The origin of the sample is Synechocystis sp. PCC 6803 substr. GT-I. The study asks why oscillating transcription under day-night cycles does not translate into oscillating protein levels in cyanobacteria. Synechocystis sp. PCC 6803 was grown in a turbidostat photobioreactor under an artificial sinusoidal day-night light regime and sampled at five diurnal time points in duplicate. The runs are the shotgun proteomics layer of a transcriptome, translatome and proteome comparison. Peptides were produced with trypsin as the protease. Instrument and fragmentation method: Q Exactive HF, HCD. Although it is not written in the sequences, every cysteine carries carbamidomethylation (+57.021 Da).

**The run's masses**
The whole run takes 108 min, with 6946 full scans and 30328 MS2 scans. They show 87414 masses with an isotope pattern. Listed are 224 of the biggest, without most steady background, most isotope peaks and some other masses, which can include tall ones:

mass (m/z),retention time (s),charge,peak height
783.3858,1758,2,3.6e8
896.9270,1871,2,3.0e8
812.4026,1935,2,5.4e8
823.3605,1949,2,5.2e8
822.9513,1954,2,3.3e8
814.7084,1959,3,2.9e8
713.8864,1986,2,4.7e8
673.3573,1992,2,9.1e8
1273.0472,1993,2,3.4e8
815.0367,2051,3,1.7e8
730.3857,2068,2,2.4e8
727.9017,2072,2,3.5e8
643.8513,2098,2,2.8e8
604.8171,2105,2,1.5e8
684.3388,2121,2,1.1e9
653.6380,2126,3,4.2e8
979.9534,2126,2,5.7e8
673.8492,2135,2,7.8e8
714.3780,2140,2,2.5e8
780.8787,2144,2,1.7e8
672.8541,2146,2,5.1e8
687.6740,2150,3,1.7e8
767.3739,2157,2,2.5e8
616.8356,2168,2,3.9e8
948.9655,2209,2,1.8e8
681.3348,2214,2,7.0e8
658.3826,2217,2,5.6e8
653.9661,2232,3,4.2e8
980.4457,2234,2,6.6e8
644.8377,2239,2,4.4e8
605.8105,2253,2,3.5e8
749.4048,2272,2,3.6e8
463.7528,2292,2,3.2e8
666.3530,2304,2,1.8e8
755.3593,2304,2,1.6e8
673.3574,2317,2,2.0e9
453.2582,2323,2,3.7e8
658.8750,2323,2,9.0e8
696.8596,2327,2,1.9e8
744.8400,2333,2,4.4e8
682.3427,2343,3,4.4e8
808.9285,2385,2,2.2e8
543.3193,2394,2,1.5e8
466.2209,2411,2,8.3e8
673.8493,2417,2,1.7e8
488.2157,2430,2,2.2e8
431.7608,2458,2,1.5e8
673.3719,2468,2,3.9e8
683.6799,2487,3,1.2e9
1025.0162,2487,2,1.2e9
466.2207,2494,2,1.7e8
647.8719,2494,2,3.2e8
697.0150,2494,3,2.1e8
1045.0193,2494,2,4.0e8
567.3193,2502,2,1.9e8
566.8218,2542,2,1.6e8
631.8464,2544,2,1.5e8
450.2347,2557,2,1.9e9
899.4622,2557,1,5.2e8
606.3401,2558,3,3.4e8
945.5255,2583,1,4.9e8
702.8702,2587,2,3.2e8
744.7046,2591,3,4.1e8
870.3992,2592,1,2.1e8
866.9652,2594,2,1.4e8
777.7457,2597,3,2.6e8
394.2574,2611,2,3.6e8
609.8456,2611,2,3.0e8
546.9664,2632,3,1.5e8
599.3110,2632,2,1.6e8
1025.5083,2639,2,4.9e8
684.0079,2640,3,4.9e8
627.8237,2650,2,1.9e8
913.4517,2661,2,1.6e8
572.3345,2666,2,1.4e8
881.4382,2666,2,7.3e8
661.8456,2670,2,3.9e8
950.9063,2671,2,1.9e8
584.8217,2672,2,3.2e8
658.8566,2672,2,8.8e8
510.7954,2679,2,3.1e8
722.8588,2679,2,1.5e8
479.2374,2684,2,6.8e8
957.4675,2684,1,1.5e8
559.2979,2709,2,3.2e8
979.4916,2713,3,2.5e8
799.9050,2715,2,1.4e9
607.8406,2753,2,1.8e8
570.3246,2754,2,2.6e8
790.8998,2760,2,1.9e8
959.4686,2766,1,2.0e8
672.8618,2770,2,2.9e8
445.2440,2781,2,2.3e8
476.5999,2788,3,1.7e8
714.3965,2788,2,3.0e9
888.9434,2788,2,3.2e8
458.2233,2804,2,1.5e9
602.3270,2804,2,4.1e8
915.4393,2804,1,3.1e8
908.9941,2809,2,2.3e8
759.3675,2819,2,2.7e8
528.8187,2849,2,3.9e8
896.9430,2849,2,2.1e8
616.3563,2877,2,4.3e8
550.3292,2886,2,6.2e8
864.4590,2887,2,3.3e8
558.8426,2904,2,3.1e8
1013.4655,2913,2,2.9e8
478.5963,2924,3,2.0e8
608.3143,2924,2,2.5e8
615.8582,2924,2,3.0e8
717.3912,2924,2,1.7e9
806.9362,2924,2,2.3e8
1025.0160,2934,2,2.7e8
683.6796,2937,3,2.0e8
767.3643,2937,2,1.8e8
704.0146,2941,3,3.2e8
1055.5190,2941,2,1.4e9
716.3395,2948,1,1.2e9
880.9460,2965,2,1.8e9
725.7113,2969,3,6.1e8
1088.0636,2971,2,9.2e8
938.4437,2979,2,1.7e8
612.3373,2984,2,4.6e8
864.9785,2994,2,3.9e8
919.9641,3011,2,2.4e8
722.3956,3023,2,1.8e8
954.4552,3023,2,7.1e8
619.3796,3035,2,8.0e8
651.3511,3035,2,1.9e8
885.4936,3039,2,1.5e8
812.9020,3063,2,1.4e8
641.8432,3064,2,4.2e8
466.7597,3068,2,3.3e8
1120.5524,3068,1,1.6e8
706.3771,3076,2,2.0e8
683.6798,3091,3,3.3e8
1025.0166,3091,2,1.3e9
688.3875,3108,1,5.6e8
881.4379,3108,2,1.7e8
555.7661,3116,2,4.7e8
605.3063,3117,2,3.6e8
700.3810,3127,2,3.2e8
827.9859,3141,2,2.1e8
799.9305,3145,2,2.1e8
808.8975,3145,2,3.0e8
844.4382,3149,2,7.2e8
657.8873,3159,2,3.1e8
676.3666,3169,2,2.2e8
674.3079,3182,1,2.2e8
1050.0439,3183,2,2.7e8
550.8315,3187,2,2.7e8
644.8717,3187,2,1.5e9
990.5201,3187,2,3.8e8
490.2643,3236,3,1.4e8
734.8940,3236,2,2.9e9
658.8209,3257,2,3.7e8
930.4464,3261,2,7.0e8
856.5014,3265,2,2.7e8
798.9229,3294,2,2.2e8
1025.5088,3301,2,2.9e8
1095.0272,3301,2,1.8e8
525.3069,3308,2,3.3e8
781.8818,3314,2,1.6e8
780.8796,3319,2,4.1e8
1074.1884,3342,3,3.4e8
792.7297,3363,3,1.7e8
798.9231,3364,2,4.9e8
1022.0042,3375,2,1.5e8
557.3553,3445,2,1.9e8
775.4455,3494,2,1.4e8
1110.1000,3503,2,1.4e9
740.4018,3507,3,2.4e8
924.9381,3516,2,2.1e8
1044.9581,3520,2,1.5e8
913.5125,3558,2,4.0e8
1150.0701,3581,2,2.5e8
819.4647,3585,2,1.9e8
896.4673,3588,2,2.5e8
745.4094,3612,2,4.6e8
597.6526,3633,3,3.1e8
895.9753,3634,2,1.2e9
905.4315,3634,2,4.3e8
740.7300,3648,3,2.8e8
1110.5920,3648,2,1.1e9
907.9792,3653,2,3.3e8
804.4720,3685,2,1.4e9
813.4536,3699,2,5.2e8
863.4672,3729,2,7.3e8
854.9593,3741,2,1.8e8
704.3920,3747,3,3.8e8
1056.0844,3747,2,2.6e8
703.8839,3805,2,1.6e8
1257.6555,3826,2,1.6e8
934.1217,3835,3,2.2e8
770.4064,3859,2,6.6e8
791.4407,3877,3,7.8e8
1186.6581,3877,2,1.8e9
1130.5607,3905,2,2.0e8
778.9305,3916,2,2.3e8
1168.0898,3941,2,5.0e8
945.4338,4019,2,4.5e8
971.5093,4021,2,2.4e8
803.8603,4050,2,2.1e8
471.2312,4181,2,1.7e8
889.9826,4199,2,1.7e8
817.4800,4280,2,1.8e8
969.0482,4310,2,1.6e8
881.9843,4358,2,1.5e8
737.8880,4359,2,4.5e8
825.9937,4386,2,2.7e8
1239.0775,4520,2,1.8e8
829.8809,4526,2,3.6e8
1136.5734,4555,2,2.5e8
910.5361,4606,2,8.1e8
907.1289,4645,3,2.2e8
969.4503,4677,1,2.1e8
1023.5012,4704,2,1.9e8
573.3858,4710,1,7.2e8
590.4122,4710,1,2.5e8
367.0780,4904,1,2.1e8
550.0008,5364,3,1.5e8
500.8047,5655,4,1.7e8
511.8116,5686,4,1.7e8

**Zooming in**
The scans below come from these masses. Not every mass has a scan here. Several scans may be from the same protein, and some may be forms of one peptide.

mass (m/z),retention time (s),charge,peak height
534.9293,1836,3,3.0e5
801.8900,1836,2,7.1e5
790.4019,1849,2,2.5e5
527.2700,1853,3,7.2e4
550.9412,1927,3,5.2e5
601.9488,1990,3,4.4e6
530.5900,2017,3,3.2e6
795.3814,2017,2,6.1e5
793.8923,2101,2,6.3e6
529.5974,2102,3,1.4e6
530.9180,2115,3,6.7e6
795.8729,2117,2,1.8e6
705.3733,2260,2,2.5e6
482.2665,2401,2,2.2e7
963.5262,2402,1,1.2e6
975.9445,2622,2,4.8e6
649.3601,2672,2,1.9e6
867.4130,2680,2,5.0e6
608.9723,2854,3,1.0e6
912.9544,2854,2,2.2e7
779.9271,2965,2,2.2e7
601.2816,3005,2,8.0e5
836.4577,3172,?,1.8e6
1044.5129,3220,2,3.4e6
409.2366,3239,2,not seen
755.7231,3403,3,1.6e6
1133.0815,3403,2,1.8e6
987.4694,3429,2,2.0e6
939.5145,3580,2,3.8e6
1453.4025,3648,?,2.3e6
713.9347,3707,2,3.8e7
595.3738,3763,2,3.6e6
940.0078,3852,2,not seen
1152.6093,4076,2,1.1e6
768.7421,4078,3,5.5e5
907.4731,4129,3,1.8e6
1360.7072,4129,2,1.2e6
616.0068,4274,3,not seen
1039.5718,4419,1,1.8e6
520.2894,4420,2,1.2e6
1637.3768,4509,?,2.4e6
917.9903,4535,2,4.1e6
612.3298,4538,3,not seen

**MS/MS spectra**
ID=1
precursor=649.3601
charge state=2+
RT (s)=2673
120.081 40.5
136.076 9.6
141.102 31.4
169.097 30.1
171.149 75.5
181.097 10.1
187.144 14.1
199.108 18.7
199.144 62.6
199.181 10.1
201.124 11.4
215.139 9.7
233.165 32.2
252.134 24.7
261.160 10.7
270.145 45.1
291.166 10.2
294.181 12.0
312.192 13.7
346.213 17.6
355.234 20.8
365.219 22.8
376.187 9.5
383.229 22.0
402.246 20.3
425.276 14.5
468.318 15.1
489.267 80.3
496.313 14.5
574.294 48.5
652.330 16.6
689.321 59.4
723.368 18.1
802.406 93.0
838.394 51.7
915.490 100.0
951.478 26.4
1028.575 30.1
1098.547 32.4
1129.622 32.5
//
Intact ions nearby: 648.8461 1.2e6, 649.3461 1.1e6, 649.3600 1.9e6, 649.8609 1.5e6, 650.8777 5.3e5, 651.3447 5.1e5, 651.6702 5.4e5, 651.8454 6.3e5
Assignment: APTILIDGDLNR (0.99)
Peak identities: 141.102 is a2 | 169.097 is b2 | 181.097 is PT-H2O internal | 187.144 is TI-CO internal | 199.108 is PT internal | 215.139 is TI internal | 252.134 is b3-H2O | 270.145 is b3 | 294.181 is PTI-H2O internal | 312.192 is PTI internal | 355.234 is a4 | 365.219 is b4-H2O | 383.229 is b4 | 402.246 is y3 | 425.276 is PTIL internal | 468.318 is a5 | 496.313 is b5 | 574.294 is y5 | 689.321 is y6 | 802.406 is y7 | 915.490 is y8 | 1028.575 is y9 | 1129.622 is y10

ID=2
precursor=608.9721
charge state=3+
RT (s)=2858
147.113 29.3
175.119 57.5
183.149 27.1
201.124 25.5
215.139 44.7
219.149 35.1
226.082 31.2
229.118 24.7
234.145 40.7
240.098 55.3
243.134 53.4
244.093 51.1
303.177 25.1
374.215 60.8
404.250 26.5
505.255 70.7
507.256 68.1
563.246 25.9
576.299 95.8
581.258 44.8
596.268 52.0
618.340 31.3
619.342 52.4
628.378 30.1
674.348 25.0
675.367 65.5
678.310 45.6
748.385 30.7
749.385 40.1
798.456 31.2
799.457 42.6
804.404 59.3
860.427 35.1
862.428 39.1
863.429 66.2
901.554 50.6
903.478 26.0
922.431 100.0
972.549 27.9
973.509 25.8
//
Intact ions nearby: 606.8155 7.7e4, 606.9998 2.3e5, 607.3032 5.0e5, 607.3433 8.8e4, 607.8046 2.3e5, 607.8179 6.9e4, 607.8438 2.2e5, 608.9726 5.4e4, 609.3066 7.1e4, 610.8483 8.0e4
Assignment: APAPDEPPFVEVGDAVSK (0.99)
Peak identities: 147.113 is y1 | 234.145 is y2 | 244.093 is GDA internal | 404.250 is y4 | 563.246 is b6-H2O | 576.299 is y6 | 581.258 is b6 | 675.367 is y7 | 678.310 is b7 | 804.404 is y8 | 903.478 is y9 | 922.431 is b9

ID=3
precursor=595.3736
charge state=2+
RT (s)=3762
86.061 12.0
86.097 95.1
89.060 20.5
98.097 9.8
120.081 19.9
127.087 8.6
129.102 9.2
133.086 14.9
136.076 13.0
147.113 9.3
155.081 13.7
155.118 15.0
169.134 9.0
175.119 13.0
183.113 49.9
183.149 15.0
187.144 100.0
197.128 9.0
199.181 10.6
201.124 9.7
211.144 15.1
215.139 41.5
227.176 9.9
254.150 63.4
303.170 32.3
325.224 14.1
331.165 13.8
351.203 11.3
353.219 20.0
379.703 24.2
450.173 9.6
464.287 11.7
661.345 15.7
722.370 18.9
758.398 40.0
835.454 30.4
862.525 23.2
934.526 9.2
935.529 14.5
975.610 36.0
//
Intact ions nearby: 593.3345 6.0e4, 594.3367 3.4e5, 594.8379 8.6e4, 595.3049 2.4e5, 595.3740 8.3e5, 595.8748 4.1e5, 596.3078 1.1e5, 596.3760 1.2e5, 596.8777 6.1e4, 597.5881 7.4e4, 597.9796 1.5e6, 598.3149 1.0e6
Assignment: TILSSLLTTLK (0.90)
Peak identities: 86.097 is imm(L/I) | 129.102 is y1-H2O | 147.113 is y1 | 187.144 is a2 | 197.128 is b2-H2O | 215.139 is b2 | 862.525 is y8 | 975.610 is y9

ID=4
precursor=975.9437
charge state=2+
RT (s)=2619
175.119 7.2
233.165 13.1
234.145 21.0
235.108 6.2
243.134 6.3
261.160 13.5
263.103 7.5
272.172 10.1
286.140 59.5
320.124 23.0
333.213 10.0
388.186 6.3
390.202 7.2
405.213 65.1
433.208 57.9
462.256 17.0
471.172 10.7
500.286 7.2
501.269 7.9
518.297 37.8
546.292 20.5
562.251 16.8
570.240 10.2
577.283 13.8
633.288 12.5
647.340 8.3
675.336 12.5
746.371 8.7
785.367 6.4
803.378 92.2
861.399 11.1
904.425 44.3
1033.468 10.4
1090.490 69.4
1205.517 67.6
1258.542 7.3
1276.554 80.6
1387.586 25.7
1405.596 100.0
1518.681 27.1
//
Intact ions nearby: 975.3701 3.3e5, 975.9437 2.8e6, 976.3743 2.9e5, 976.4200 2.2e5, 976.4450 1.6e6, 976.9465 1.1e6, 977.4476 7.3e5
Assignment: LGDFIEADGETPEDEVSK (0.99)
Peak identities: 233.165 is FI-CO internal | 234.145 is y2 | 235.108 is DF-CO internal | 243.134 is IE internal | 261.160 is FI internal | 263.103 is DF internal | 286.140 is b3 | 320.124 is GDF internal | 333.213 is y3 | 390.202 is FIE internal | 405.213 is a4 | 433.208 is b4 | 462.256 is y4 | 471.172 is PEDE internal | 518.297 is a5 | 546.292 is b5 | 570.240 is PEDEV internal | 577.283 is y5 | 647.340 is a6 | 675.336 is b6 | 746.371 is b7 | 785.367 is y7-H2O | 803.378 is y7 | 861.399 is b8 | 904.425 is y8 | 1033.468 is y9 | 1090.490 is y10 | 1205.517 is y11 | 1258.542 is y12-H2O | 1276.554 is y12 | 1387.586 is y13-H2O | 1405.596 is y13 | 1518.681 is y14

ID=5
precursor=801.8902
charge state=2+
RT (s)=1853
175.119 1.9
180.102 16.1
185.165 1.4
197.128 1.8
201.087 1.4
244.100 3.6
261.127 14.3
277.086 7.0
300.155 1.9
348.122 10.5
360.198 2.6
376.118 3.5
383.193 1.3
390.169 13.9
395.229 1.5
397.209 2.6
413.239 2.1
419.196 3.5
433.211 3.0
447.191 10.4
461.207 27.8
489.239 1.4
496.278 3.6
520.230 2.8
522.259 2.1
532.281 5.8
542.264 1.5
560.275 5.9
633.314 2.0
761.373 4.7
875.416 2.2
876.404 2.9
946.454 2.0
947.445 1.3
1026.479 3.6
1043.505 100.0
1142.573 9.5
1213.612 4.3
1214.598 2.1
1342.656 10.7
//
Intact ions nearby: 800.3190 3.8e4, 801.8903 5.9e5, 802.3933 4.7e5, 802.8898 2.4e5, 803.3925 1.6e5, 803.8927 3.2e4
Assignment: IM(ox)EAVPANQLCGQR (0.99)
Peak identities: 175.119 is y1 | 197.128 is b2-CH4SO | 201.087 is EA internal | 261.127 is b2 | 277.086 is M(ox)E internal | 300.155 is EAV internal | 348.122 is M(ox)EA internal | 360.198 is y3 | 390.169 is b3 | 397.209 is b4-CH4SO | 433.211 is a4 | 447.191 is M(ox)EAV internal | 461.207 is b4 | 496.278 is b5-CH4SO | 520.230 is y4 | 522.259 is y9(2+) | 532.281 is a5 | 542.264 is b5-H2O | 560.275 is b5 | 633.314 is y5 | 761.373 is y6 | 875.416 is y7 | 946.454 is y8 | 1026.479 is y9-NH3 | 1043.505 is y9 | 1142.573 is y10 | 1213.612 is y11 | 1342.656 is y12

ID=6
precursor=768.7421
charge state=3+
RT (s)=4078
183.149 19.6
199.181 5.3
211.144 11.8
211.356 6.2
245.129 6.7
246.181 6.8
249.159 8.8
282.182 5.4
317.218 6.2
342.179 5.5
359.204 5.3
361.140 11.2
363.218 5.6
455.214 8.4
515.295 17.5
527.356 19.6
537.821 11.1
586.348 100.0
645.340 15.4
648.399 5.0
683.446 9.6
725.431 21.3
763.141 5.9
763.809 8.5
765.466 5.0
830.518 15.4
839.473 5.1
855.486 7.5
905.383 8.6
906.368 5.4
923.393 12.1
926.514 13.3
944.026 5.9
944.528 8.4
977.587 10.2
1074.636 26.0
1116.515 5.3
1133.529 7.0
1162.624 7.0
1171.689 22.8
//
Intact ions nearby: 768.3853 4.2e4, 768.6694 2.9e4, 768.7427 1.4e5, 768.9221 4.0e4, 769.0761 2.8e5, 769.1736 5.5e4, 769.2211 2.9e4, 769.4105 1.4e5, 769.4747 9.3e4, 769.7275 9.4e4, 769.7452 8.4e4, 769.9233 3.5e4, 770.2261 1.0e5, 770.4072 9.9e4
Assignment: YLAGMGNSEPLPPFFGVPIAVK (0.90)
Peak identities: 183.149 is PL-CO internal | 211.144 is PL internal | 245.129 is PF internal | 246.181 is y2 | 249.159 is a2 | 282.182 is PIA internal | 317.218 is y3 | 342.179 is PPF internal | 527.356 is y5 | 537.821 is y10(2+) | 586.348 is y11(2+) | 645.340 is PPFFGV internal | 683.446 is y7 | 830.518 is y8 | 905.383 is b9-H2O | 906.368 is b9-NH3 | 923.393 is b9 | 977.587 is y9 | 1074.636 is y10 | 1133.529 is b11 | 1171.689 is y11
Probably mixed in: ILPIEDMPYLPDGRPIDIALNPLGVPSR, 4+, precursor 768.67. Ions: 359.204 is y3 | 515.295 is y5 | 725.431 is y7 | 839.473 is y8

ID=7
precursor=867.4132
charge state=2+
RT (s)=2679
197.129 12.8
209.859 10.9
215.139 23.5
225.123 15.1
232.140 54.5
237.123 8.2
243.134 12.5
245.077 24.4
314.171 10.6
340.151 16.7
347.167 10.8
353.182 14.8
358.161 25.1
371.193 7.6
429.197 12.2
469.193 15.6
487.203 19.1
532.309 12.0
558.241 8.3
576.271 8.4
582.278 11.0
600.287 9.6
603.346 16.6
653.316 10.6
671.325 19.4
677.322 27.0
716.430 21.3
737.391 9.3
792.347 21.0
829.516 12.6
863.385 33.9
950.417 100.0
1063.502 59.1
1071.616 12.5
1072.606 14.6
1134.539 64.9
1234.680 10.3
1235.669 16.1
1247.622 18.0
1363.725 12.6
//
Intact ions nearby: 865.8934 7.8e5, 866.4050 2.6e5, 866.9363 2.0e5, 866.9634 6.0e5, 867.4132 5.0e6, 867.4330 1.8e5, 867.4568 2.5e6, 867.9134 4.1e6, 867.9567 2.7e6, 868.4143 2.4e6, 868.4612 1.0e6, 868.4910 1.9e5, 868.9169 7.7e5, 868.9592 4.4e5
Assignment: ELDELALSADTGTAN(deam)GR (0.99)
Peak identities: 215.139 is a2 | 225.123 is b2-H2O | 232.140 is y2 | 243.134 is b2 | 245.077 is DE internal | 314.171 is ELA internal | 340.151 is b3-H2O | 347.167 is y3 | 358.161 is b3 | 429.197 is DELA internal | 469.193 is b4-H2O | 487.203 is b4 | 576.271 is y6 | 582.278 is b5-H2O | 600.287 is b5 | 653.316 is b6-H2O | 671.325 is b6 | 677.322 is y7 | 792.347 is y8 | 863.385 is y9 | 950.417 is y10 | 1063.502 is y11 | 1134.539 is y12 | 1247.622 is y13

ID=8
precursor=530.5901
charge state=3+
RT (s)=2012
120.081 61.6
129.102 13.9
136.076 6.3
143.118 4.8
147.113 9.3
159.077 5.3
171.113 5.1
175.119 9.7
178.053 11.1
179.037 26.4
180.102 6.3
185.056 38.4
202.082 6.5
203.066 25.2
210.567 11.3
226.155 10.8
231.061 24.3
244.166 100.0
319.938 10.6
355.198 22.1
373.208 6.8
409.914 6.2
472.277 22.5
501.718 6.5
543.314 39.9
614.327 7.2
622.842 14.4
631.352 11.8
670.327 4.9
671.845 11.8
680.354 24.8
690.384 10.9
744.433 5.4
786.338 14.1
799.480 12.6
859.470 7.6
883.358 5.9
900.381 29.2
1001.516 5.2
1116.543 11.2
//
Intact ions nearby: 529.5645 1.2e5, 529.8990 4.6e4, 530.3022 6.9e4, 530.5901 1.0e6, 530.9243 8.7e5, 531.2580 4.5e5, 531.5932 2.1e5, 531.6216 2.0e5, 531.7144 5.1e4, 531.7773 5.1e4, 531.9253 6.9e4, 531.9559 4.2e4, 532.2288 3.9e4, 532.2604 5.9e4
Assignment: DDDGRLNNFAVEPK (0.99)
Peak identities: 120.081 is imm(F) | 129.102 is y1-H2O | 143.118 is AV-CO internal | 147.113 is y1 | 171.113 is AV internal | 203.066 is a2 | 226.155 is y2-H2O | 231.061 is b2 | 244.166 is y2 | 355.198 is y3-H2O | 373.208 is y3 | 472.277 is y4 | 543.314 is y5 | 614.327 is y11-NH3(2+) | 622.842 is y11(2+) | 671.845 is y12-NH3(2+) | 680.354 is y12(2+) | 690.384 is y6 | 786.338 is b7 | 883.358 is b8-NH3 | 900.381 is b8

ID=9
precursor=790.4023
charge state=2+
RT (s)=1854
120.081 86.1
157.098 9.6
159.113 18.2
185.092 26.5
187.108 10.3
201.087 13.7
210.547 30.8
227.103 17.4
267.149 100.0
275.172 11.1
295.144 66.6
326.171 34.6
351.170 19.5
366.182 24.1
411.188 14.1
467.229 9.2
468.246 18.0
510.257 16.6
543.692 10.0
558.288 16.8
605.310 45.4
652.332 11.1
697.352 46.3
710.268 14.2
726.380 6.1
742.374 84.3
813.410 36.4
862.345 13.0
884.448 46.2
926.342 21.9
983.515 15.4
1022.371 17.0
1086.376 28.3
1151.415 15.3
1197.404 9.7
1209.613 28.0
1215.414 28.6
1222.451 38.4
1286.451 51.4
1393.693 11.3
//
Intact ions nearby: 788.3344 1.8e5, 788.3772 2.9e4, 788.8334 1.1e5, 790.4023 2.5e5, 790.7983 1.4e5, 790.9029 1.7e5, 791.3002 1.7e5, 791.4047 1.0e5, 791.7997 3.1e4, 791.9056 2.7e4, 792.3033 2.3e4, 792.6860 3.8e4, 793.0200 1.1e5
Assignment: SVPSPEVAAPSPADQK (0.99)
Peak identities: 159.113 is a2 | 187.108 is b2 | 275.172 is y2 | 326.171 is PEV internal | 411.188 is PSPE internal | 468.246 is b5 | 510.257 is PSPEV internal | 558.288 is y5 | 605.310 is y12(2+) | 697.352 is y14(2+) | 742.374 is y7 | 813.410 is y8 | 884.448 is y9 | 983.515 is y10 | 1209.613 is y12 | 1393.693 is y14

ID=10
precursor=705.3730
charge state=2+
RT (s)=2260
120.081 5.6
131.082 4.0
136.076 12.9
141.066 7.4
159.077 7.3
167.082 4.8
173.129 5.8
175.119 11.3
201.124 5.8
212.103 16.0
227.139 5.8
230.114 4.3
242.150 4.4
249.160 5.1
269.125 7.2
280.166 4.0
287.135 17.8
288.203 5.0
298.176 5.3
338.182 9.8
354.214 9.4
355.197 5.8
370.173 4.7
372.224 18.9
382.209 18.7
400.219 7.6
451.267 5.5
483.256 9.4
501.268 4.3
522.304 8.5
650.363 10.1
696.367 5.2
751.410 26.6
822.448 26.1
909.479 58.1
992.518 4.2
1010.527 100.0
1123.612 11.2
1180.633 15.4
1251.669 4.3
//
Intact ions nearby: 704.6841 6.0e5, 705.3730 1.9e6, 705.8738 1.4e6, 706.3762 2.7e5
Assignment: GTAGLTSATQALYR (0.99)
Peak identities: 131.082 is a2 | 136.076 is imm(Y) | 141.066 is b2-H2O | 159.077 is b2 | 175.119 is y1 | 212.103 is b3-H2O | 230.114 is b3 | 242.150 is AGL internal | 269.125 is b4-H2O | 287.135 is b4 | 338.182 is y2 | 372.224 is a5 | 382.209 is b5-H2O | 400.219 is b5 | 451.267 is y3 | 483.256 is b6-H2O | 501.268 is b6 | 522.304 is y4 | 650.363 is y5 | 696.367 is precursor-H2O(2+) | 751.410 is y6 | 822.448 is y7 | 909.479 is y8 | 992.518 is y9-H2O | 1010.527 is y9 | 1123.612 is y10 | 1180.633 is y11 | 1251.669 is y12

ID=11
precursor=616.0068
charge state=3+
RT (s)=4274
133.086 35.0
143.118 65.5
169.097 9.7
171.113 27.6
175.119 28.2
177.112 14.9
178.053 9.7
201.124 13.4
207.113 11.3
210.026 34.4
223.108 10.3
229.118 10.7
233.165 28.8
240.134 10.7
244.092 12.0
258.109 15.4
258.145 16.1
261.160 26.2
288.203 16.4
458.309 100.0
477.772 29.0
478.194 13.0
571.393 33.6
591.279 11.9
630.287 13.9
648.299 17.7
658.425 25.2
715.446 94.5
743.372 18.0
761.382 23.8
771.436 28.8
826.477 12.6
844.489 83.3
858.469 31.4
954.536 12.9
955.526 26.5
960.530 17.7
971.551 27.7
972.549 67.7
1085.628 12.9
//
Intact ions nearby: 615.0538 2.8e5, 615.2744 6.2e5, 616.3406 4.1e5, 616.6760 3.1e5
Assignment: GLSFQDLIQEGSLGLIR (0.99)
Peak identities: 143.118 is a2 | 171.113 is b2 | 175.119 is y1 | 201.124 is LS internal | 229.118 is DL internal | 240.134 is b3-H2O | 244.092 is QD internal | 258.109 is QE internal | 258.145 is b3 | 288.203 is y2 | 458.309 is y4 | 477.772 is y9-H2O(2+) | 478.194 is SFQD internal | 571.393 is y5 | 630.287 is b6-H2O | 648.299 is b6 | 658.425 is y6 | 715.446 is y7 | 743.372 is b7-H2O | 761.382 is b7 | 826.477 is y8-H2O | 844.489 is y8 | 954.536 is y9-H2O | 955.526 is y9-NH3 | 972.549 is y9 | 1085.628 is y10

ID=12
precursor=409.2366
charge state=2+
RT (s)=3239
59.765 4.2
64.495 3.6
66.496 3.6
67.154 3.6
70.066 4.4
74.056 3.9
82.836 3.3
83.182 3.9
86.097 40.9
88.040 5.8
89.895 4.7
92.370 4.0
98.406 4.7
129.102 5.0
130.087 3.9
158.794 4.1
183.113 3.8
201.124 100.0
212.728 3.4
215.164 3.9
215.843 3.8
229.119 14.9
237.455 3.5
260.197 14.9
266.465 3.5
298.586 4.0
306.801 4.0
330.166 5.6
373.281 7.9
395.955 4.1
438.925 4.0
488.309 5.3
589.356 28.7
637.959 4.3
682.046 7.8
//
Assignment: DLTDLLK (0.95)
Peak identities: 86.097 is imm(L/I) | 88.040 is a1 | 129.102 is y1-H2O | 130.087 is y1-NH3 | 201.124 is a2 | 229.119 is b2 | 260.197 is y2 | 330.166 is b3 | 373.281 is y3 | 488.309 is y4 | 589.356 is y5

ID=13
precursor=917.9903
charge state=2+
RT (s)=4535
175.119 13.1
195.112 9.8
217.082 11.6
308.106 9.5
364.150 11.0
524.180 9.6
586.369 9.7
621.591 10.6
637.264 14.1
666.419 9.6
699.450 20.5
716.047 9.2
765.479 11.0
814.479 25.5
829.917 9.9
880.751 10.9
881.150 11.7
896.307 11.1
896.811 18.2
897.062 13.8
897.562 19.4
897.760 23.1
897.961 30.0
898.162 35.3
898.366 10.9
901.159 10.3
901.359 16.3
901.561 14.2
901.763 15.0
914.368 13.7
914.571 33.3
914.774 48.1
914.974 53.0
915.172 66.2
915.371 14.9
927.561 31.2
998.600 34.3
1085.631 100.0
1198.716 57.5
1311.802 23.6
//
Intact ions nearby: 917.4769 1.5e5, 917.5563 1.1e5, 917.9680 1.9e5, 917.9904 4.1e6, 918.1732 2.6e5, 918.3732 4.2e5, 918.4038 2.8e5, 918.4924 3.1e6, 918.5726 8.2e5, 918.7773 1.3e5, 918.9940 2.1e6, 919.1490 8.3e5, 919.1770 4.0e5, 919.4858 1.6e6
Assignment: TDFCLLSALDLAQLVR (0.99)
Peak identities: 175.119 is y1 | 217.082 is b2 | 308.106 is FC internal | 364.150 is b3 | 524.180 is b4 | 586.369 is y5 | 637.264 is b5 | 699.450 is y6 | 814.479 is y7 | 927.561 is y8 | 998.600 is y9 | 1085.631 is y10 | 1198.716 is y11 | 1311.802 is y12

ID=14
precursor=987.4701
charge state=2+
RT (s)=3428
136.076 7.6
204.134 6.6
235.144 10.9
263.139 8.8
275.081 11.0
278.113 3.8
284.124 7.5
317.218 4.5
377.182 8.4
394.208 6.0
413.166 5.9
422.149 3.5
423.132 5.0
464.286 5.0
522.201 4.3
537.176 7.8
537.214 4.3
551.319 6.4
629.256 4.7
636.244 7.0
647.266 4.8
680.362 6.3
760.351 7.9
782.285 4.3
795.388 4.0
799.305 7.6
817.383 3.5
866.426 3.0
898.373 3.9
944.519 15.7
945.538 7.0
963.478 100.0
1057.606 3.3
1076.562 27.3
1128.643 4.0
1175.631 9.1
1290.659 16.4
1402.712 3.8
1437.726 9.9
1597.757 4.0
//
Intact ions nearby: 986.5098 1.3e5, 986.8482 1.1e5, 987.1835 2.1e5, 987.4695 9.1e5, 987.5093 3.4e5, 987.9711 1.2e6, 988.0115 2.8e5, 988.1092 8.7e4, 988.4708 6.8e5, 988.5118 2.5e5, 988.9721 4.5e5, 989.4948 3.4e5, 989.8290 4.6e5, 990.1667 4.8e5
Assignment: VYNCFDVIPADESFLGK (0.99)
Peak identities: 136.076 is imm(Y) | 204.134 is y2 | 235.144 is a2 | 263.139 is b2 | 275.081 is NC internal | 278.113 is YN internal | 284.124 is PAD internal | 317.218 is y3 | 377.182 is b3 | 413.166 is PADE internal | 422.149 is NCF internal | 423.132 is CFD internal | 464.286 is y4 | 522.201 is CFDV internal | 537.176 is NCFD internal | 537.214 is b4 | 551.319 is y5 | 647.266 is PADESF internal | 680.362 is y6 | 782.285 is b6-NH3 | 795.388 is y7 | 799.305 is b6 | 866.426 is y8 | 898.373 is b7 | 963.478 is y9 | 1076.562 is y10 | 1175.631 is y11 | 1290.659 is y12 | 1437.726 is y13 | 1597.757 is y14

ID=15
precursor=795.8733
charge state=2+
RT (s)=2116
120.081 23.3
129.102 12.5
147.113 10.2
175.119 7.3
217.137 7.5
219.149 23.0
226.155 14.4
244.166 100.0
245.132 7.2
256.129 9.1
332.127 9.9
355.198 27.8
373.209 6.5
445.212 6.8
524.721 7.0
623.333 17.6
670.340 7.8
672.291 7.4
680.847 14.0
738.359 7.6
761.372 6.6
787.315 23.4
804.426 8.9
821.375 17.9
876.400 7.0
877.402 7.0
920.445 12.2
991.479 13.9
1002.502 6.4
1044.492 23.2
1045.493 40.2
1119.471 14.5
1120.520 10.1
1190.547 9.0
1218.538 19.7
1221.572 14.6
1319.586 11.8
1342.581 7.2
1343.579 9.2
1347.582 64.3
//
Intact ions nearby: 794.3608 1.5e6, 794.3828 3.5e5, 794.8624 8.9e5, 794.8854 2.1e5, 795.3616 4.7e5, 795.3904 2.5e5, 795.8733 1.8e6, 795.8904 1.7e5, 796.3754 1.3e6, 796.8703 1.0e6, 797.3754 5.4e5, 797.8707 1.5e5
Against scan 8, the neutral mass is about 0.98 Da heavier. The peaks in common include scan 8's y1, y2 and y3. Moved by the same mass, divided by the ion's charge: that scan's b7 to 787.315, y11(2+) to 623.333, y12(2+) to 680.847.
Assignment: DDDGRLN(deam)NFAVEPK (0.99)
Peak identities: 120.081 is imm(F) | 129.102 is y1-H2O | 147.113 is y1 | 226.155 is y2-H2O | 244.166 is y2 | 355.198 is y3-H2O | 373.209 is y3 | 524.721 is b9(2+) | 623.333 is y11(2+) | 672.291 is b6 | 680.847 is y12(2+) | 738.359 is y13(2+) | 787.315 is b7 | 804.426 is y7 | 1119.471 is b10 | 1190.547 is a11 | 1218.538 is b11 | 1319.586 is a12 | 1347.582 is b12

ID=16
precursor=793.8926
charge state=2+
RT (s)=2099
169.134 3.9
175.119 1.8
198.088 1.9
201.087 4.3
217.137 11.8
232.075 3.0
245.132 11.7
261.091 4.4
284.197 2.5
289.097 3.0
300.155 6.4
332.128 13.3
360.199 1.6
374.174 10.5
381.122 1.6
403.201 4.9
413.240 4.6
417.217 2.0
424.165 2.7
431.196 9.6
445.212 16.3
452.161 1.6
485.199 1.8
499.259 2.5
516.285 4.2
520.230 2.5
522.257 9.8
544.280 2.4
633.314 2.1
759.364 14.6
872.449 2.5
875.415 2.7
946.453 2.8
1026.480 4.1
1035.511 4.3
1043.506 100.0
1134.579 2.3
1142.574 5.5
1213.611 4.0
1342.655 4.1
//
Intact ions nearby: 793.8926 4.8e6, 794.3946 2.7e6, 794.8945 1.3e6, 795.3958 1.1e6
Against scan 5, the neutral mass is about 16.00 Da lighter. The peaks in common include scan 5's y5, y7, y8, y9, y9(2+), y10, y11 and y12. Moved by the same mass: that scan's b2 to 245.132, b3 to 374.174, b4 to 445.212, b5 to 544.280.
Assignment: IMEAVPANQLCGQR (0.99)
Peak identities: 175.119 is y1 | 201.087 is EA internal | 217.137 is a2 | 245.132 is b2 | 261.091 is ME internal | 300.155 is EAV internal | 332.128 is MEA internal | 360.199 is y3 | 374.174 is b3 | 417.217 is a4 | 431.196 is MEAV internal | 445.212 is b4 | 516.285 is a5 | 520.230 is y4 | 522.257 is y9(2+) | 544.280 is b5 | 633.314 is y5 | 875.415 is y7 | 946.453 is y8 | 1026.480 is y9-NH3 | 1043.506 is y9 | 1142.574 is y10 | 1213.611 is y11 | 1342.655 is y12

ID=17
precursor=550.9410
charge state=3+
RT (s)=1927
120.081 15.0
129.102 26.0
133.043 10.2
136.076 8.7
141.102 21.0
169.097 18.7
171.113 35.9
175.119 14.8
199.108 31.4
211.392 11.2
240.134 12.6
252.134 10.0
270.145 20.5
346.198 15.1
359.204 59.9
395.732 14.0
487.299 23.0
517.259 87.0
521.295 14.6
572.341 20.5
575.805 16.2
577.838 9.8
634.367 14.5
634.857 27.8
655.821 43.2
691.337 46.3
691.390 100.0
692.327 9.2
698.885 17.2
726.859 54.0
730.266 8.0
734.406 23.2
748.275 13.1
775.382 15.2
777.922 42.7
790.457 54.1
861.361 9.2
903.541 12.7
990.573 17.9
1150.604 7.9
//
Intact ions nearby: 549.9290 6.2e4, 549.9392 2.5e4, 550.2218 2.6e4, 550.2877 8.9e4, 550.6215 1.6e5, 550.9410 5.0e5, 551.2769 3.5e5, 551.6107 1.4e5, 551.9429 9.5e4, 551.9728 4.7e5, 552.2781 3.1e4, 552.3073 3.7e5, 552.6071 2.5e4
Assignment: TPAACCSLVGFKPSR (0.99)
Peak identities: 120.081 is imm(F) | 133.043 is imm(C(cam)) | 141.102 is PA-CO internal | 169.097 is PA internal | 171.113 is a2 | 175.119 is y1 | 199.108 is b2 | 240.134 is PAA internal | 252.134 is b3-H2O | 270.145 is b3 | 346.198 is y6(2+) | 359.204 is y3 | 395.732 is y7(2+) | 487.299 is y4 | 517.259 is y14(3+) | 575.805 is y10(2+) | 634.367 is y5 | 655.821 is y11(2+) | 691.337 is y12(2+) | 691.390 is y6 | 726.859 is y13(2+) | 730.266 is b7-H2O | 748.275 is b7 | 775.382 is y14(2+) | 790.457 is y7 | 861.361 is b8 | 903.541 is y8 | 990.573 is y9 | 1150.604 is y10

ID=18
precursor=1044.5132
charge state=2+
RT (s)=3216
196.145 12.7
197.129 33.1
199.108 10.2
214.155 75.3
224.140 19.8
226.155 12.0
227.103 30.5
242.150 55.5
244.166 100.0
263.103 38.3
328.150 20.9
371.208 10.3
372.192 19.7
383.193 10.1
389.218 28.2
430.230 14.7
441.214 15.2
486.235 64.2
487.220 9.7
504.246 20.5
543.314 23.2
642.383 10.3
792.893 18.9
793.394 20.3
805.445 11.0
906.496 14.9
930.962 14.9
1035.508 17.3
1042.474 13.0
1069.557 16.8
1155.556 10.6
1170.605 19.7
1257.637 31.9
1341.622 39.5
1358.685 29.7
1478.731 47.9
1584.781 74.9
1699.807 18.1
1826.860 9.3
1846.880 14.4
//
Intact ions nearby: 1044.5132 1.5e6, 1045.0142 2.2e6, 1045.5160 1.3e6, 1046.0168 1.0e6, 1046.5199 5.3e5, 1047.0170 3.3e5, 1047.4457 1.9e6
Assignment: QLFDPETSTYTYVIADPK (0.99)
Peak identities: 199.108 is PE-CO internal | 214.155 is a2 | 224.140 is b2-H2O | 226.155 is y2-H2O | 227.103 is PE internal | 242.150 is b2 | 244.166 is y2 | 263.103 is FD internal | 328.150 is PET internal | 371.208 is b3-H2O | 372.192 is b3-NH3 | 389.218 is b3 | 430.230 is y4 | 486.235 is b4-H2O | 487.220 is b4-NH3 | 504.246 is b4 | 543.314 is y5 | 642.383 is y6 | 792.893 is y14(2+) | 793.394 is y14(2+) iso1 | 805.445 is y7 | 906.496 is y8 | 1035.508 is precursor-H2O(2+) | 1069.557 is y9 | 1170.605 is y10 | 1257.637 is y11 | 1358.685 is y12 | 1584.781 is y14 | 1699.807 is y15 | 1826.860 is b16-H2O | 1846.880 is y16

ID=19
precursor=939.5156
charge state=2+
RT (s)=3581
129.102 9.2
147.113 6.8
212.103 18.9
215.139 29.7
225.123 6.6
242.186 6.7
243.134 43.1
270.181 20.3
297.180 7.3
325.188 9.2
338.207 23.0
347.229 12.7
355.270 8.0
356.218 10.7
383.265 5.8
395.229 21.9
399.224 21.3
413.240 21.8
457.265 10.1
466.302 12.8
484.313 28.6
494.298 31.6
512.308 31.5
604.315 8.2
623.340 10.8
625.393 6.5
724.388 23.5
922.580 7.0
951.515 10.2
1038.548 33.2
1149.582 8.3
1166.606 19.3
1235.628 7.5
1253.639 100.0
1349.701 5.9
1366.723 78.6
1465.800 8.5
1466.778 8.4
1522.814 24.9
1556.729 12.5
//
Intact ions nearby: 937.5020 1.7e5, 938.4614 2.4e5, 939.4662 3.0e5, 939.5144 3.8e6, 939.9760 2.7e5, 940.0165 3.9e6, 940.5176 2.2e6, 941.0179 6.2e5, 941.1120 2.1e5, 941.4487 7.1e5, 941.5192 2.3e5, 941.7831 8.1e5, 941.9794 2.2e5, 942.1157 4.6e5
Assignment: ELLGVISQSNITEFSLK (0.99)
Peak identities: 129.102 is y1-H2O | 147.113 is y1 | 215.139 is a2 | 225.123 is b2-H2O | 242.186 is y2-H2O | 243.134 is b2 | 270.181 is LGV internal | 338.207 is b3-H2O | 347.229 is y3 | 356.218 is b3 | 383.265 is LLGV internal | 395.229 is b4-H2O | 413.240 is b4 | 484.313 is a5 | 494.298 is y4 | 512.308 is b5 | 623.340 is y5 | 625.393 is b6 | 724.388 is y6 | 951.515 is y8 | 1038.548 is y9 | 1149.582 is y10-NH3 | 1166.606 is y10 | 1235.628 is y11-H2O | 1253.639 is y11 | 1349.701 is y12-NH3 | 1366.723 is y12 | 1465.800 is y13 | 1522.814 is y14

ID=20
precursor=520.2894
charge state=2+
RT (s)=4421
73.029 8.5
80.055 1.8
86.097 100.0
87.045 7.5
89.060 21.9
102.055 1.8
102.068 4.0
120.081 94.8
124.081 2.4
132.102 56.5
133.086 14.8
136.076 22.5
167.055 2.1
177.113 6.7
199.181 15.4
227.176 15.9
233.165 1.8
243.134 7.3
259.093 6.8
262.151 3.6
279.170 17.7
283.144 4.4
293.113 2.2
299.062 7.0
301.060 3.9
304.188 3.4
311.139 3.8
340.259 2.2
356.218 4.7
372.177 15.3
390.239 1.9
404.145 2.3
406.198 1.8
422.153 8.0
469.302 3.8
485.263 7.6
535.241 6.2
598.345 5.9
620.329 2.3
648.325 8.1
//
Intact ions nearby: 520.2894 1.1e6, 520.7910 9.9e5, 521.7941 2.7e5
Assignment: LLIEEYFI (0.99)
Peak identities: 86.097 is imm(L/I) | 102.055 is imm(E) | 120.081 is imm(F) | 132.102 is y1 | 136.076 is imm(Y) | 199.181 is a2 | 227.176 is b2 | 243.134 is IE internal | 259.093 is EE internal | 279.170 is y2 | 283.144 is YF-CO internal | 293.113 is EY internal | 311.139 is YF internal | 340.259 is b3 | 356.218 is LIE internal | 372.177 is IEE internal | 404.145 is EEY-H2O internal | 422.153 is EEY internal | 469.302 is b4 | 485.263 is LIEE internal | 535.241 is IEEY internal | 598.345 is b5

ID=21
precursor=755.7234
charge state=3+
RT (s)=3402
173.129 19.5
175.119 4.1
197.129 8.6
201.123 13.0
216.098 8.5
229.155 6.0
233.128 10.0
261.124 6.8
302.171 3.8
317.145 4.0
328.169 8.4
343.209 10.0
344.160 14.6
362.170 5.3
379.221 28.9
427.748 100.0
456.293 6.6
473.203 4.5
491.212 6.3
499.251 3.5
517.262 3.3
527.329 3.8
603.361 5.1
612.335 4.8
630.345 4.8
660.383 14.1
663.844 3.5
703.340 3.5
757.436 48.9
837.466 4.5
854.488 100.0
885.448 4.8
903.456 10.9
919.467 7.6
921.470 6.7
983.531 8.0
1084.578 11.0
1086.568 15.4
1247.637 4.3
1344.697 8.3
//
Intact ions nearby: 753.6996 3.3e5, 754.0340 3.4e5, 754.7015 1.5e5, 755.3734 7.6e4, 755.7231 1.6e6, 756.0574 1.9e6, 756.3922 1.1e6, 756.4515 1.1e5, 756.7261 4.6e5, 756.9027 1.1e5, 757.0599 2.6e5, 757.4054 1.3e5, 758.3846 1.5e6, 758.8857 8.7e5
Assignment: TVTSQLGSFPYTEPPGFLPAR (0.99)
Peak identities: 173.129 is a2 | 175.119 is y1 | 201.123 is b2 | 216.098 is SQ internal | 233.128 is PY-CO internal | 261.124 is PY internal | 302.171 is b3 | 317.145 is TSQ internal | 343.209 is y3 | 344.160 is PYT-H2O internal | 362.170 is PYT internal | 379.221 is y7(2+) | 427.748 is y8(2+) | 456.293 is y4 | 491.212 is PYTE internal | 499.251 is b5-H2O | 517.262 is b5 | 603.361 is y5 | 612.335 is b6-H2O | 630.345 is b6 | 660.383 is y6 | 663.844 is y12-H2O(2+) | 757.436 is y7 | 837.466 is y8-NH3 | 854.488 is y8 | 903.456 is b9-H2O | 921.470 is b9 | 983.531 is y9 | 1084.578 is y10 | 1247.637 is y11 | 1344.697 is y12

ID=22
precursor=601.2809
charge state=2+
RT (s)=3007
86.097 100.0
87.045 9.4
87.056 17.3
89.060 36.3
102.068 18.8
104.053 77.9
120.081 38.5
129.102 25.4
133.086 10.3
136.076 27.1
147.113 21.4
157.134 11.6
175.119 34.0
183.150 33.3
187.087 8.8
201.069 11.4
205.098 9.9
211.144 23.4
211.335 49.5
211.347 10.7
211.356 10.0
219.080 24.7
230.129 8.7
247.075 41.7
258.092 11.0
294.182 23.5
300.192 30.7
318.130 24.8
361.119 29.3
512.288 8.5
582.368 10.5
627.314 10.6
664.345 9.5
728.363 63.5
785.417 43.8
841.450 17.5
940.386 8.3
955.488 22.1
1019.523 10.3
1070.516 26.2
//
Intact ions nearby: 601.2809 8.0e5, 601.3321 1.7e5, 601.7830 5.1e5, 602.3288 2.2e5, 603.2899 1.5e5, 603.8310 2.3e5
Assignment: MDNLTDFAFK (0.99)
Peak identities: 86.097 is imm(L/I) | 87.056 is imm(N) | 104.053 is imm(M) | 120.081 is imm(F) | 129.102 is y1-H2O | 147.113 is y1 | 219.080 is a2 | 247.075 is b2 | 294.182 is y2 | 361.119 is b3 | 512.288 is y4 | 627.314 is y5 | 728.363 is y6 | 841.450 is y7 | 955.488 is y8 | 1070.516 is y9

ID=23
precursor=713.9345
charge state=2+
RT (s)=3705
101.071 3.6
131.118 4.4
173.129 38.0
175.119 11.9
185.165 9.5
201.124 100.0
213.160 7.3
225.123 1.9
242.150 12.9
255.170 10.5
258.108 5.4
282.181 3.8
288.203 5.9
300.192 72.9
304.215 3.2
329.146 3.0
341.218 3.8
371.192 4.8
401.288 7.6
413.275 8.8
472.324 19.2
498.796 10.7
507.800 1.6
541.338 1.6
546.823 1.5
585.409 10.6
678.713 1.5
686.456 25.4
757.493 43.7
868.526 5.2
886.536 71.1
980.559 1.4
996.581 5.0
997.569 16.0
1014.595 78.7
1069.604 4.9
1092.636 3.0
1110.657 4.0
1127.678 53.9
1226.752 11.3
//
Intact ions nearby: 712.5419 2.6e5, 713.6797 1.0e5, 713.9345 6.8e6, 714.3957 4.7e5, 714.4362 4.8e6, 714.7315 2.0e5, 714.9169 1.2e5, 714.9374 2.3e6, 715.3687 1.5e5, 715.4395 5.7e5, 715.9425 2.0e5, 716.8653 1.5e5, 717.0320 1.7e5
Assignment: SLVLQEATLALLR (0.99)
Peak identities: 101.071 is imm(Q) | 173.129 is a2 | 175.119 is y1 | 185.165 is LV-CO internal | 201.124 is b2 | 213.160 is LV internal | 242.150 is LQ internal | 258.108 is QE internal | 282.181 is b3-H2O | 288.203 is y2 | 300.192 is b3 | 329.146 is QEA internal | 341.218 is VLQ internal | 371.192 is LQE internal | 401.288 is y3 | 413.275 is b4 | 472.324 is y4 | 498.796 is y9-H2O(2+) | 507.800 is y9(2+) | 541.338 is b5 | 585.409 is y5 | 686.456 is y6 | 757.493 is y7 | 868.526 is y8-H2O | 886.536 is y8 | 996.581 is y9-H2O | 997.569 is y9-NH3 | 1014.595 is y9 | 1110.657 is y10-NH3 | 1127.678 is y10 | 1226.752 is y11

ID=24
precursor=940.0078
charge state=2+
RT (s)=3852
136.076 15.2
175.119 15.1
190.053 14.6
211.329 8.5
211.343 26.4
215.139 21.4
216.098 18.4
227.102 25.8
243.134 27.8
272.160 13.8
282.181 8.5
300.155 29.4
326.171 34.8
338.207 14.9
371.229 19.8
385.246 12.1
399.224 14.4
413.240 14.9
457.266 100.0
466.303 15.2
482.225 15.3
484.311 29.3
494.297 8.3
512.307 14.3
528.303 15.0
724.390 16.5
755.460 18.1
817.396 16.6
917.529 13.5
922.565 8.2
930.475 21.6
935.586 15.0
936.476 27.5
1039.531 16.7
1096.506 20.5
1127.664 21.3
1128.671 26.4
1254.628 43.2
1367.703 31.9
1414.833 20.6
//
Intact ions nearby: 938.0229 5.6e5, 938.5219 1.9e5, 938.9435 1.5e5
Compared with scan 19, the neutral mass is about 0.98 Da heavier. Shared peaks include scan 19's b2, b4, b5, y4 and y6. Shifted by that mass: that scan's y9 to 1039.531, y11 to 1254.628, y12 to 1367.703.
Assignment: ELLGVISQSN(deam)ITEFSLK (0.85); or anything else (0.15)
Peak identities: 215.139 is a2 | 243.134 is b2 | 338.207 is b3-H2O | 385.246 is a4 | 413.240 is b4 | 484.311 is a5 | 494.297 is y4 | 512.307 is b5 | 724.390 is y6 | 1039.531 is y9 | 1254.628 is y11 | 1367.703 is y12

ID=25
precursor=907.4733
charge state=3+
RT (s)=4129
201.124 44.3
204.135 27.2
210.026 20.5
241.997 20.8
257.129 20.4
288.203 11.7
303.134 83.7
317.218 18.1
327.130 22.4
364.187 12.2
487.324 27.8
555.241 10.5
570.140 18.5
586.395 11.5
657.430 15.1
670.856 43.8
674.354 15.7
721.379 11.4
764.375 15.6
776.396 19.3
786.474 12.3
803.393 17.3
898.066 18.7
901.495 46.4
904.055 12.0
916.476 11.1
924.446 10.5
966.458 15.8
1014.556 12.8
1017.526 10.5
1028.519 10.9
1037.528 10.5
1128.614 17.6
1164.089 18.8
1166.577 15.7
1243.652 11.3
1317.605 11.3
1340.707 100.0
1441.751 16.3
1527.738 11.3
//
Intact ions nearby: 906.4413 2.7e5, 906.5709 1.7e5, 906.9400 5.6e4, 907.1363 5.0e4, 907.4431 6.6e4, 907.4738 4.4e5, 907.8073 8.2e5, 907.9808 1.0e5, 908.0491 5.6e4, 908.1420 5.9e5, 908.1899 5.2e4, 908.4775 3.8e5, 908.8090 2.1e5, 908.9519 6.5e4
Assignment: TVYPFTTNIELTPDNIDEAVGLIGK (0.99)
Peak identities: 201.124 is b2 | 204.135 is y2 | 317.218 is y3 | 327.130 is PDN internal | 364.187 is b3 | 487.324 is y5 | 555.241 is PDNID internal | 586.395 is y6 | 657.430 is y7 | 670.856 is y13(2+) | 674.354 is PFTTNI internal | 721.379 is y14(2+) | 786.474 is y8 | 901.495 is y9 | 924.446 is b8 | 1037.528 is b9 | 1166.577 is b10 | 1243.652 is y12 | 1340.707 is y13 | 1441.751 is y14

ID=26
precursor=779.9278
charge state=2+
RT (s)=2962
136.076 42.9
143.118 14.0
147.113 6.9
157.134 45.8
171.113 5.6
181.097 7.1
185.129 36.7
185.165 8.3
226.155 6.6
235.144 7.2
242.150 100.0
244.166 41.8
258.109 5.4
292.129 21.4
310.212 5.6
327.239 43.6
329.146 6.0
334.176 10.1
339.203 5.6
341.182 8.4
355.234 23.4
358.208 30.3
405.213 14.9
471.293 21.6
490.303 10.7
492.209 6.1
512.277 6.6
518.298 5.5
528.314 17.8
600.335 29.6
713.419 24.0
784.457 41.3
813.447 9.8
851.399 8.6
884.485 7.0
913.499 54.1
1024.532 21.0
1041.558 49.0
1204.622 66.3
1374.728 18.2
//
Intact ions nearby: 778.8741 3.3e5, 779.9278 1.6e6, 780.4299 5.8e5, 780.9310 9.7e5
Assignment: ALGLYQEAIELNPK (0.99)
Peak identities: 136.076 is imm(Y) | 143.118 is LG-CO internal | 147.113 is y1 | 157.134 is a2 | 171.113 is LG internal | 185.129 is b2 | 226.155 is y2-H2O | 242.150 is b3 | 244.166 is y2 | 258.109 is QE internal | 292.129 is YQ internal | 327.239 is a4 | 329.146 is QEA internal | 334.176 is GLY internal | 341.182 is y3-NH3 | 355.234 is b4 | 358.208 is y3 | 405.213 is LYQ internal | 471.293 is y4 | 490.303 is a5 | 492.209 is YQEA internal | 512.277 is y9-H2O(2+) | 518.298 is b5 | 600.335 is y5 | 713.419 is y6 | 784.457 is y7 | 913.499 is y8 | 1024.532 is y9-NH3 | 1041.558 is y9 | 1204.622 is y10 | 1374.728 is y12

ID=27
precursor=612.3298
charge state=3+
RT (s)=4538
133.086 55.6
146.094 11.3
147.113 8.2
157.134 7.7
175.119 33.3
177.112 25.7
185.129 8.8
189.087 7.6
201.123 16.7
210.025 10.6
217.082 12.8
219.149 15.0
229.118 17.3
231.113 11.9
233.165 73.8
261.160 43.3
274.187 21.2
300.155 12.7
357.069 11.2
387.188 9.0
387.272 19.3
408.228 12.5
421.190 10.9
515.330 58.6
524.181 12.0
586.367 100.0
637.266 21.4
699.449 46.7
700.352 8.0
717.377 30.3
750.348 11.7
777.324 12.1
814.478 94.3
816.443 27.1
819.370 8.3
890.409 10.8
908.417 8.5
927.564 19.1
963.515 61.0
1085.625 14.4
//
The same neutral mass as scan 13, in a different charge state and at about the same time. Shared peaks include scan 13's b4, b5, y1, y5, y6, y7, y8 and y10.
Assignment: TDFCLLSALDLAQLVR (0.99)
Peak identities: 157.134 is AL-CO internal | 175.119 is y1 | 185.129 is AL internal | 189.087 is a2 | 201.123 is LS internal | 217.082 is b2 | 229.118 is LD internal | 274.187 is y2 | 300.155 is ALD internal | 387.188 is SALD internal | 387.272 is y3 | 421.190 is FCL internal | 515.330 is y4 | 524.181 is b4 | 586.367 is y5 | 637.266 is b5 | 699.449 is y6 | 750.348 is b6 | 814.478 is y7 | 819.370 is b7-H2O | 890.409 is b8-H2O | 908.417 is b8 | 927.564 is y8 | 1085.625 is y10

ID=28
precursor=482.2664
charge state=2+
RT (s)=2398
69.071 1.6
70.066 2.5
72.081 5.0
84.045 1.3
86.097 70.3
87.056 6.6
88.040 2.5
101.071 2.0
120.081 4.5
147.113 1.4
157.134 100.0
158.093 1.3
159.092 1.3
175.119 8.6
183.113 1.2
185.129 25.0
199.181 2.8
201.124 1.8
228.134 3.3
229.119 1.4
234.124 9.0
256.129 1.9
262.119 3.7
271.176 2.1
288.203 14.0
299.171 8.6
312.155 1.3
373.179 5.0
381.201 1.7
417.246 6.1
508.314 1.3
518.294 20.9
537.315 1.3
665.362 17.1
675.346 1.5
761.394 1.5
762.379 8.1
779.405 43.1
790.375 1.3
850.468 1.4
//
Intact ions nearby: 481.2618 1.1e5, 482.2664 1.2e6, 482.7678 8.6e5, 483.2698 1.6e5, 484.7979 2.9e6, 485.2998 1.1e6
Assignment: AINFTELR (0.99)
Peak identities: 84.045 is imm(E-H2O) | 86.097 is imm(L/I) | 87.056 is imm(N) | 120.081 is imm(F) | 157.134 is a2 | 158.093 is y1-NH3 | 175.119 is y1 | 185.129 is b2 | 228.134 is IN internal | 234.124 is NF-CO internal | 262.119 is NF internal | 271.176 is a3 | 288.203 is y2 | 299.171 is b3 | 381.201 is y6-H2O(2+) | 417.246 is y3 | 518.294 is y4 | 665.362 is y5 | 761.394 is y6-H2O | 762.379 is y6-NH3 | 779.405 is y6

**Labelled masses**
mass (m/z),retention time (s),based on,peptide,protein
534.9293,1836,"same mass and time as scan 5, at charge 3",IM(ox)EAVPANQLCGQR,Slr1259 protein (P73799)
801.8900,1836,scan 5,IM(ox)EAVPANQLCGQR,Slr1259 protein (P73799)
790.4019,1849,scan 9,SVPSPEVAAPSPADQK,accB
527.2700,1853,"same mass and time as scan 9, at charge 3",SVPSPEVAAPSPADQK,accB
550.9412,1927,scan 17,TPAACCSLVGFKPSR,sll0828
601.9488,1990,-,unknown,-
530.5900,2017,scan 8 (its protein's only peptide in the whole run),DDDGRLNNFAVEPK,psb34 (rests on one peptide)
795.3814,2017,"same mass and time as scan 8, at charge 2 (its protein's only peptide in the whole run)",DDDGRLNNFAVEPK,psb34 (rests on one peptide)
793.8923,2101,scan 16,IMEAVPANQLCGQR,Slr1259 protein (P73799)
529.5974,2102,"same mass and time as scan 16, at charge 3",IMEAVPANQLCGQR,Slr1259 protein (P73799)
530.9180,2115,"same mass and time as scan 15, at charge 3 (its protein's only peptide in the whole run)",DDDGRLN(deam)NFAVEPK,psb34 (rests on one peptide)
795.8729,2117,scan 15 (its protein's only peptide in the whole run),DDDGRLN(deam)NFAVEPK,psb34 (rests on one peptide)
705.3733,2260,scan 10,GTAGLTSATQALYR,bgl
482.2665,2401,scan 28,AINFTELR,accB
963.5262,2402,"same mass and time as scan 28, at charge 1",AINFTELR,accB
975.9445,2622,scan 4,LGDFIEADGETPEDEVSK,sigA
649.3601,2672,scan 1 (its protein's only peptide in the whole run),APTILIDGDLNR,ParA family chromosome partitioning protein (Q6YRR1) (rests on one peptide)
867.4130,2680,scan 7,ELDELALSADTGTAN(deam)GR,flpA
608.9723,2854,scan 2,APAPDEPPFVEVGDAVSK,accB
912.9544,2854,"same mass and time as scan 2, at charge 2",APAPDEPPFVEVGDAVSK,accB
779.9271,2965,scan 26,ALGLYQEAIELNPK,ycf3
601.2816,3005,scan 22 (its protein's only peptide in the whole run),MDNLTDFAFK,Slr1397 protein (P73189) (rests on one peptide)
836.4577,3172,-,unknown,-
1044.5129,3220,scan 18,QLFDPETSTYTYVIADPK,Slr1259 protein (P73799)
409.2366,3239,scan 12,DLTDLLK,Slr0105 protein (Q55876)
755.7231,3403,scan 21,TVTSQLGSFPYTEPPGFLPAR,sll0828
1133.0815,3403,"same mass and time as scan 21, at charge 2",TVTSQLGSFPYTEPPGFLPAR,sll0828
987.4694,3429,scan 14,VYNCFDVIPADESFLGK,Slr0105 protein (Q55876)
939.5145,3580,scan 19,ELLGVISQSNITEFSLK,accB
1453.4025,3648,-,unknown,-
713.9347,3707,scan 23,SLVLQEATLALLR,flpA
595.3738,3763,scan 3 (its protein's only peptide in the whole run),TILSSLLTTLK,spkD (rests on one peptide)
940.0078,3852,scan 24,ELLGVISQSN(deam)ITEFSLK,accB
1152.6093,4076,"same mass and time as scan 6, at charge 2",YLAGMGNSEPLPPFFGVPIAVK,sll0828
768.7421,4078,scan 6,YLAGMGNSEPLPPFFGVPIAVK,sll0828
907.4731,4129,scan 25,TVYPFTTNIELTPDNIDEAVGLIGK,Slr0105 protein (Q55876)
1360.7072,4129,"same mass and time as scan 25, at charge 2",TVYPFTTNIELTPDNIDEAVGLIGK,Slr0105 protein (Q55876)
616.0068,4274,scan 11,GLSFQDLIQEGSLGLIR,sigA
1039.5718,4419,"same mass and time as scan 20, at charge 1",LLIEEYFI,Slr0105 protein (Q55876)
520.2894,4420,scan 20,LLIEEYFI,Slr0105 protein (Q55876)
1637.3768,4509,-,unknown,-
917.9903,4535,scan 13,TDFCLLSALDLAQLVR,sll0828
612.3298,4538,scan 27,TDFCLLSALDLAQLVR,sll0828

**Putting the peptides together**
- Scans 2, 9, 19, 24 and 28: 4 peptides of Biotin carboxyl carrier protein of acetyl-CoA carboxylase (accB, Q55120). These scans cover residues 2-26, 61-76 and 91-108 of its 154 residues.
- Scans 4 and 11: 2 peptides of RNA polymerase sigma factor SigA (sigA, P74565). These scans cover residues 212-228 and 333-350 of its 425 residues.
- Scans 5, 16 and 18: 2 peptides of Slr1259 protein (slr1259, P73799). These scans cover residues 5-22 and 215-228 of its 232 residues.
- Scans 6, 13, 17, 21 and 27: 4 peptides of Putative amidase (sll0828, Q55424). These scans cover residues 40-55, 100-121, 164-184 and 223-237 of its 506 residues.
- Scans 7 and 23: 2 peptides of Protein FLAP1 homolog A (flpA, P74433). These scans cover residues 163-192 of its 333 residues.
- Scans 12, 14, 20 and 25: 4 peptides of Slr0105 protein (slr0105, Q55876). These scans cover residues 138-162, 218-224, 262-278 and 455-462 of its 462 residues.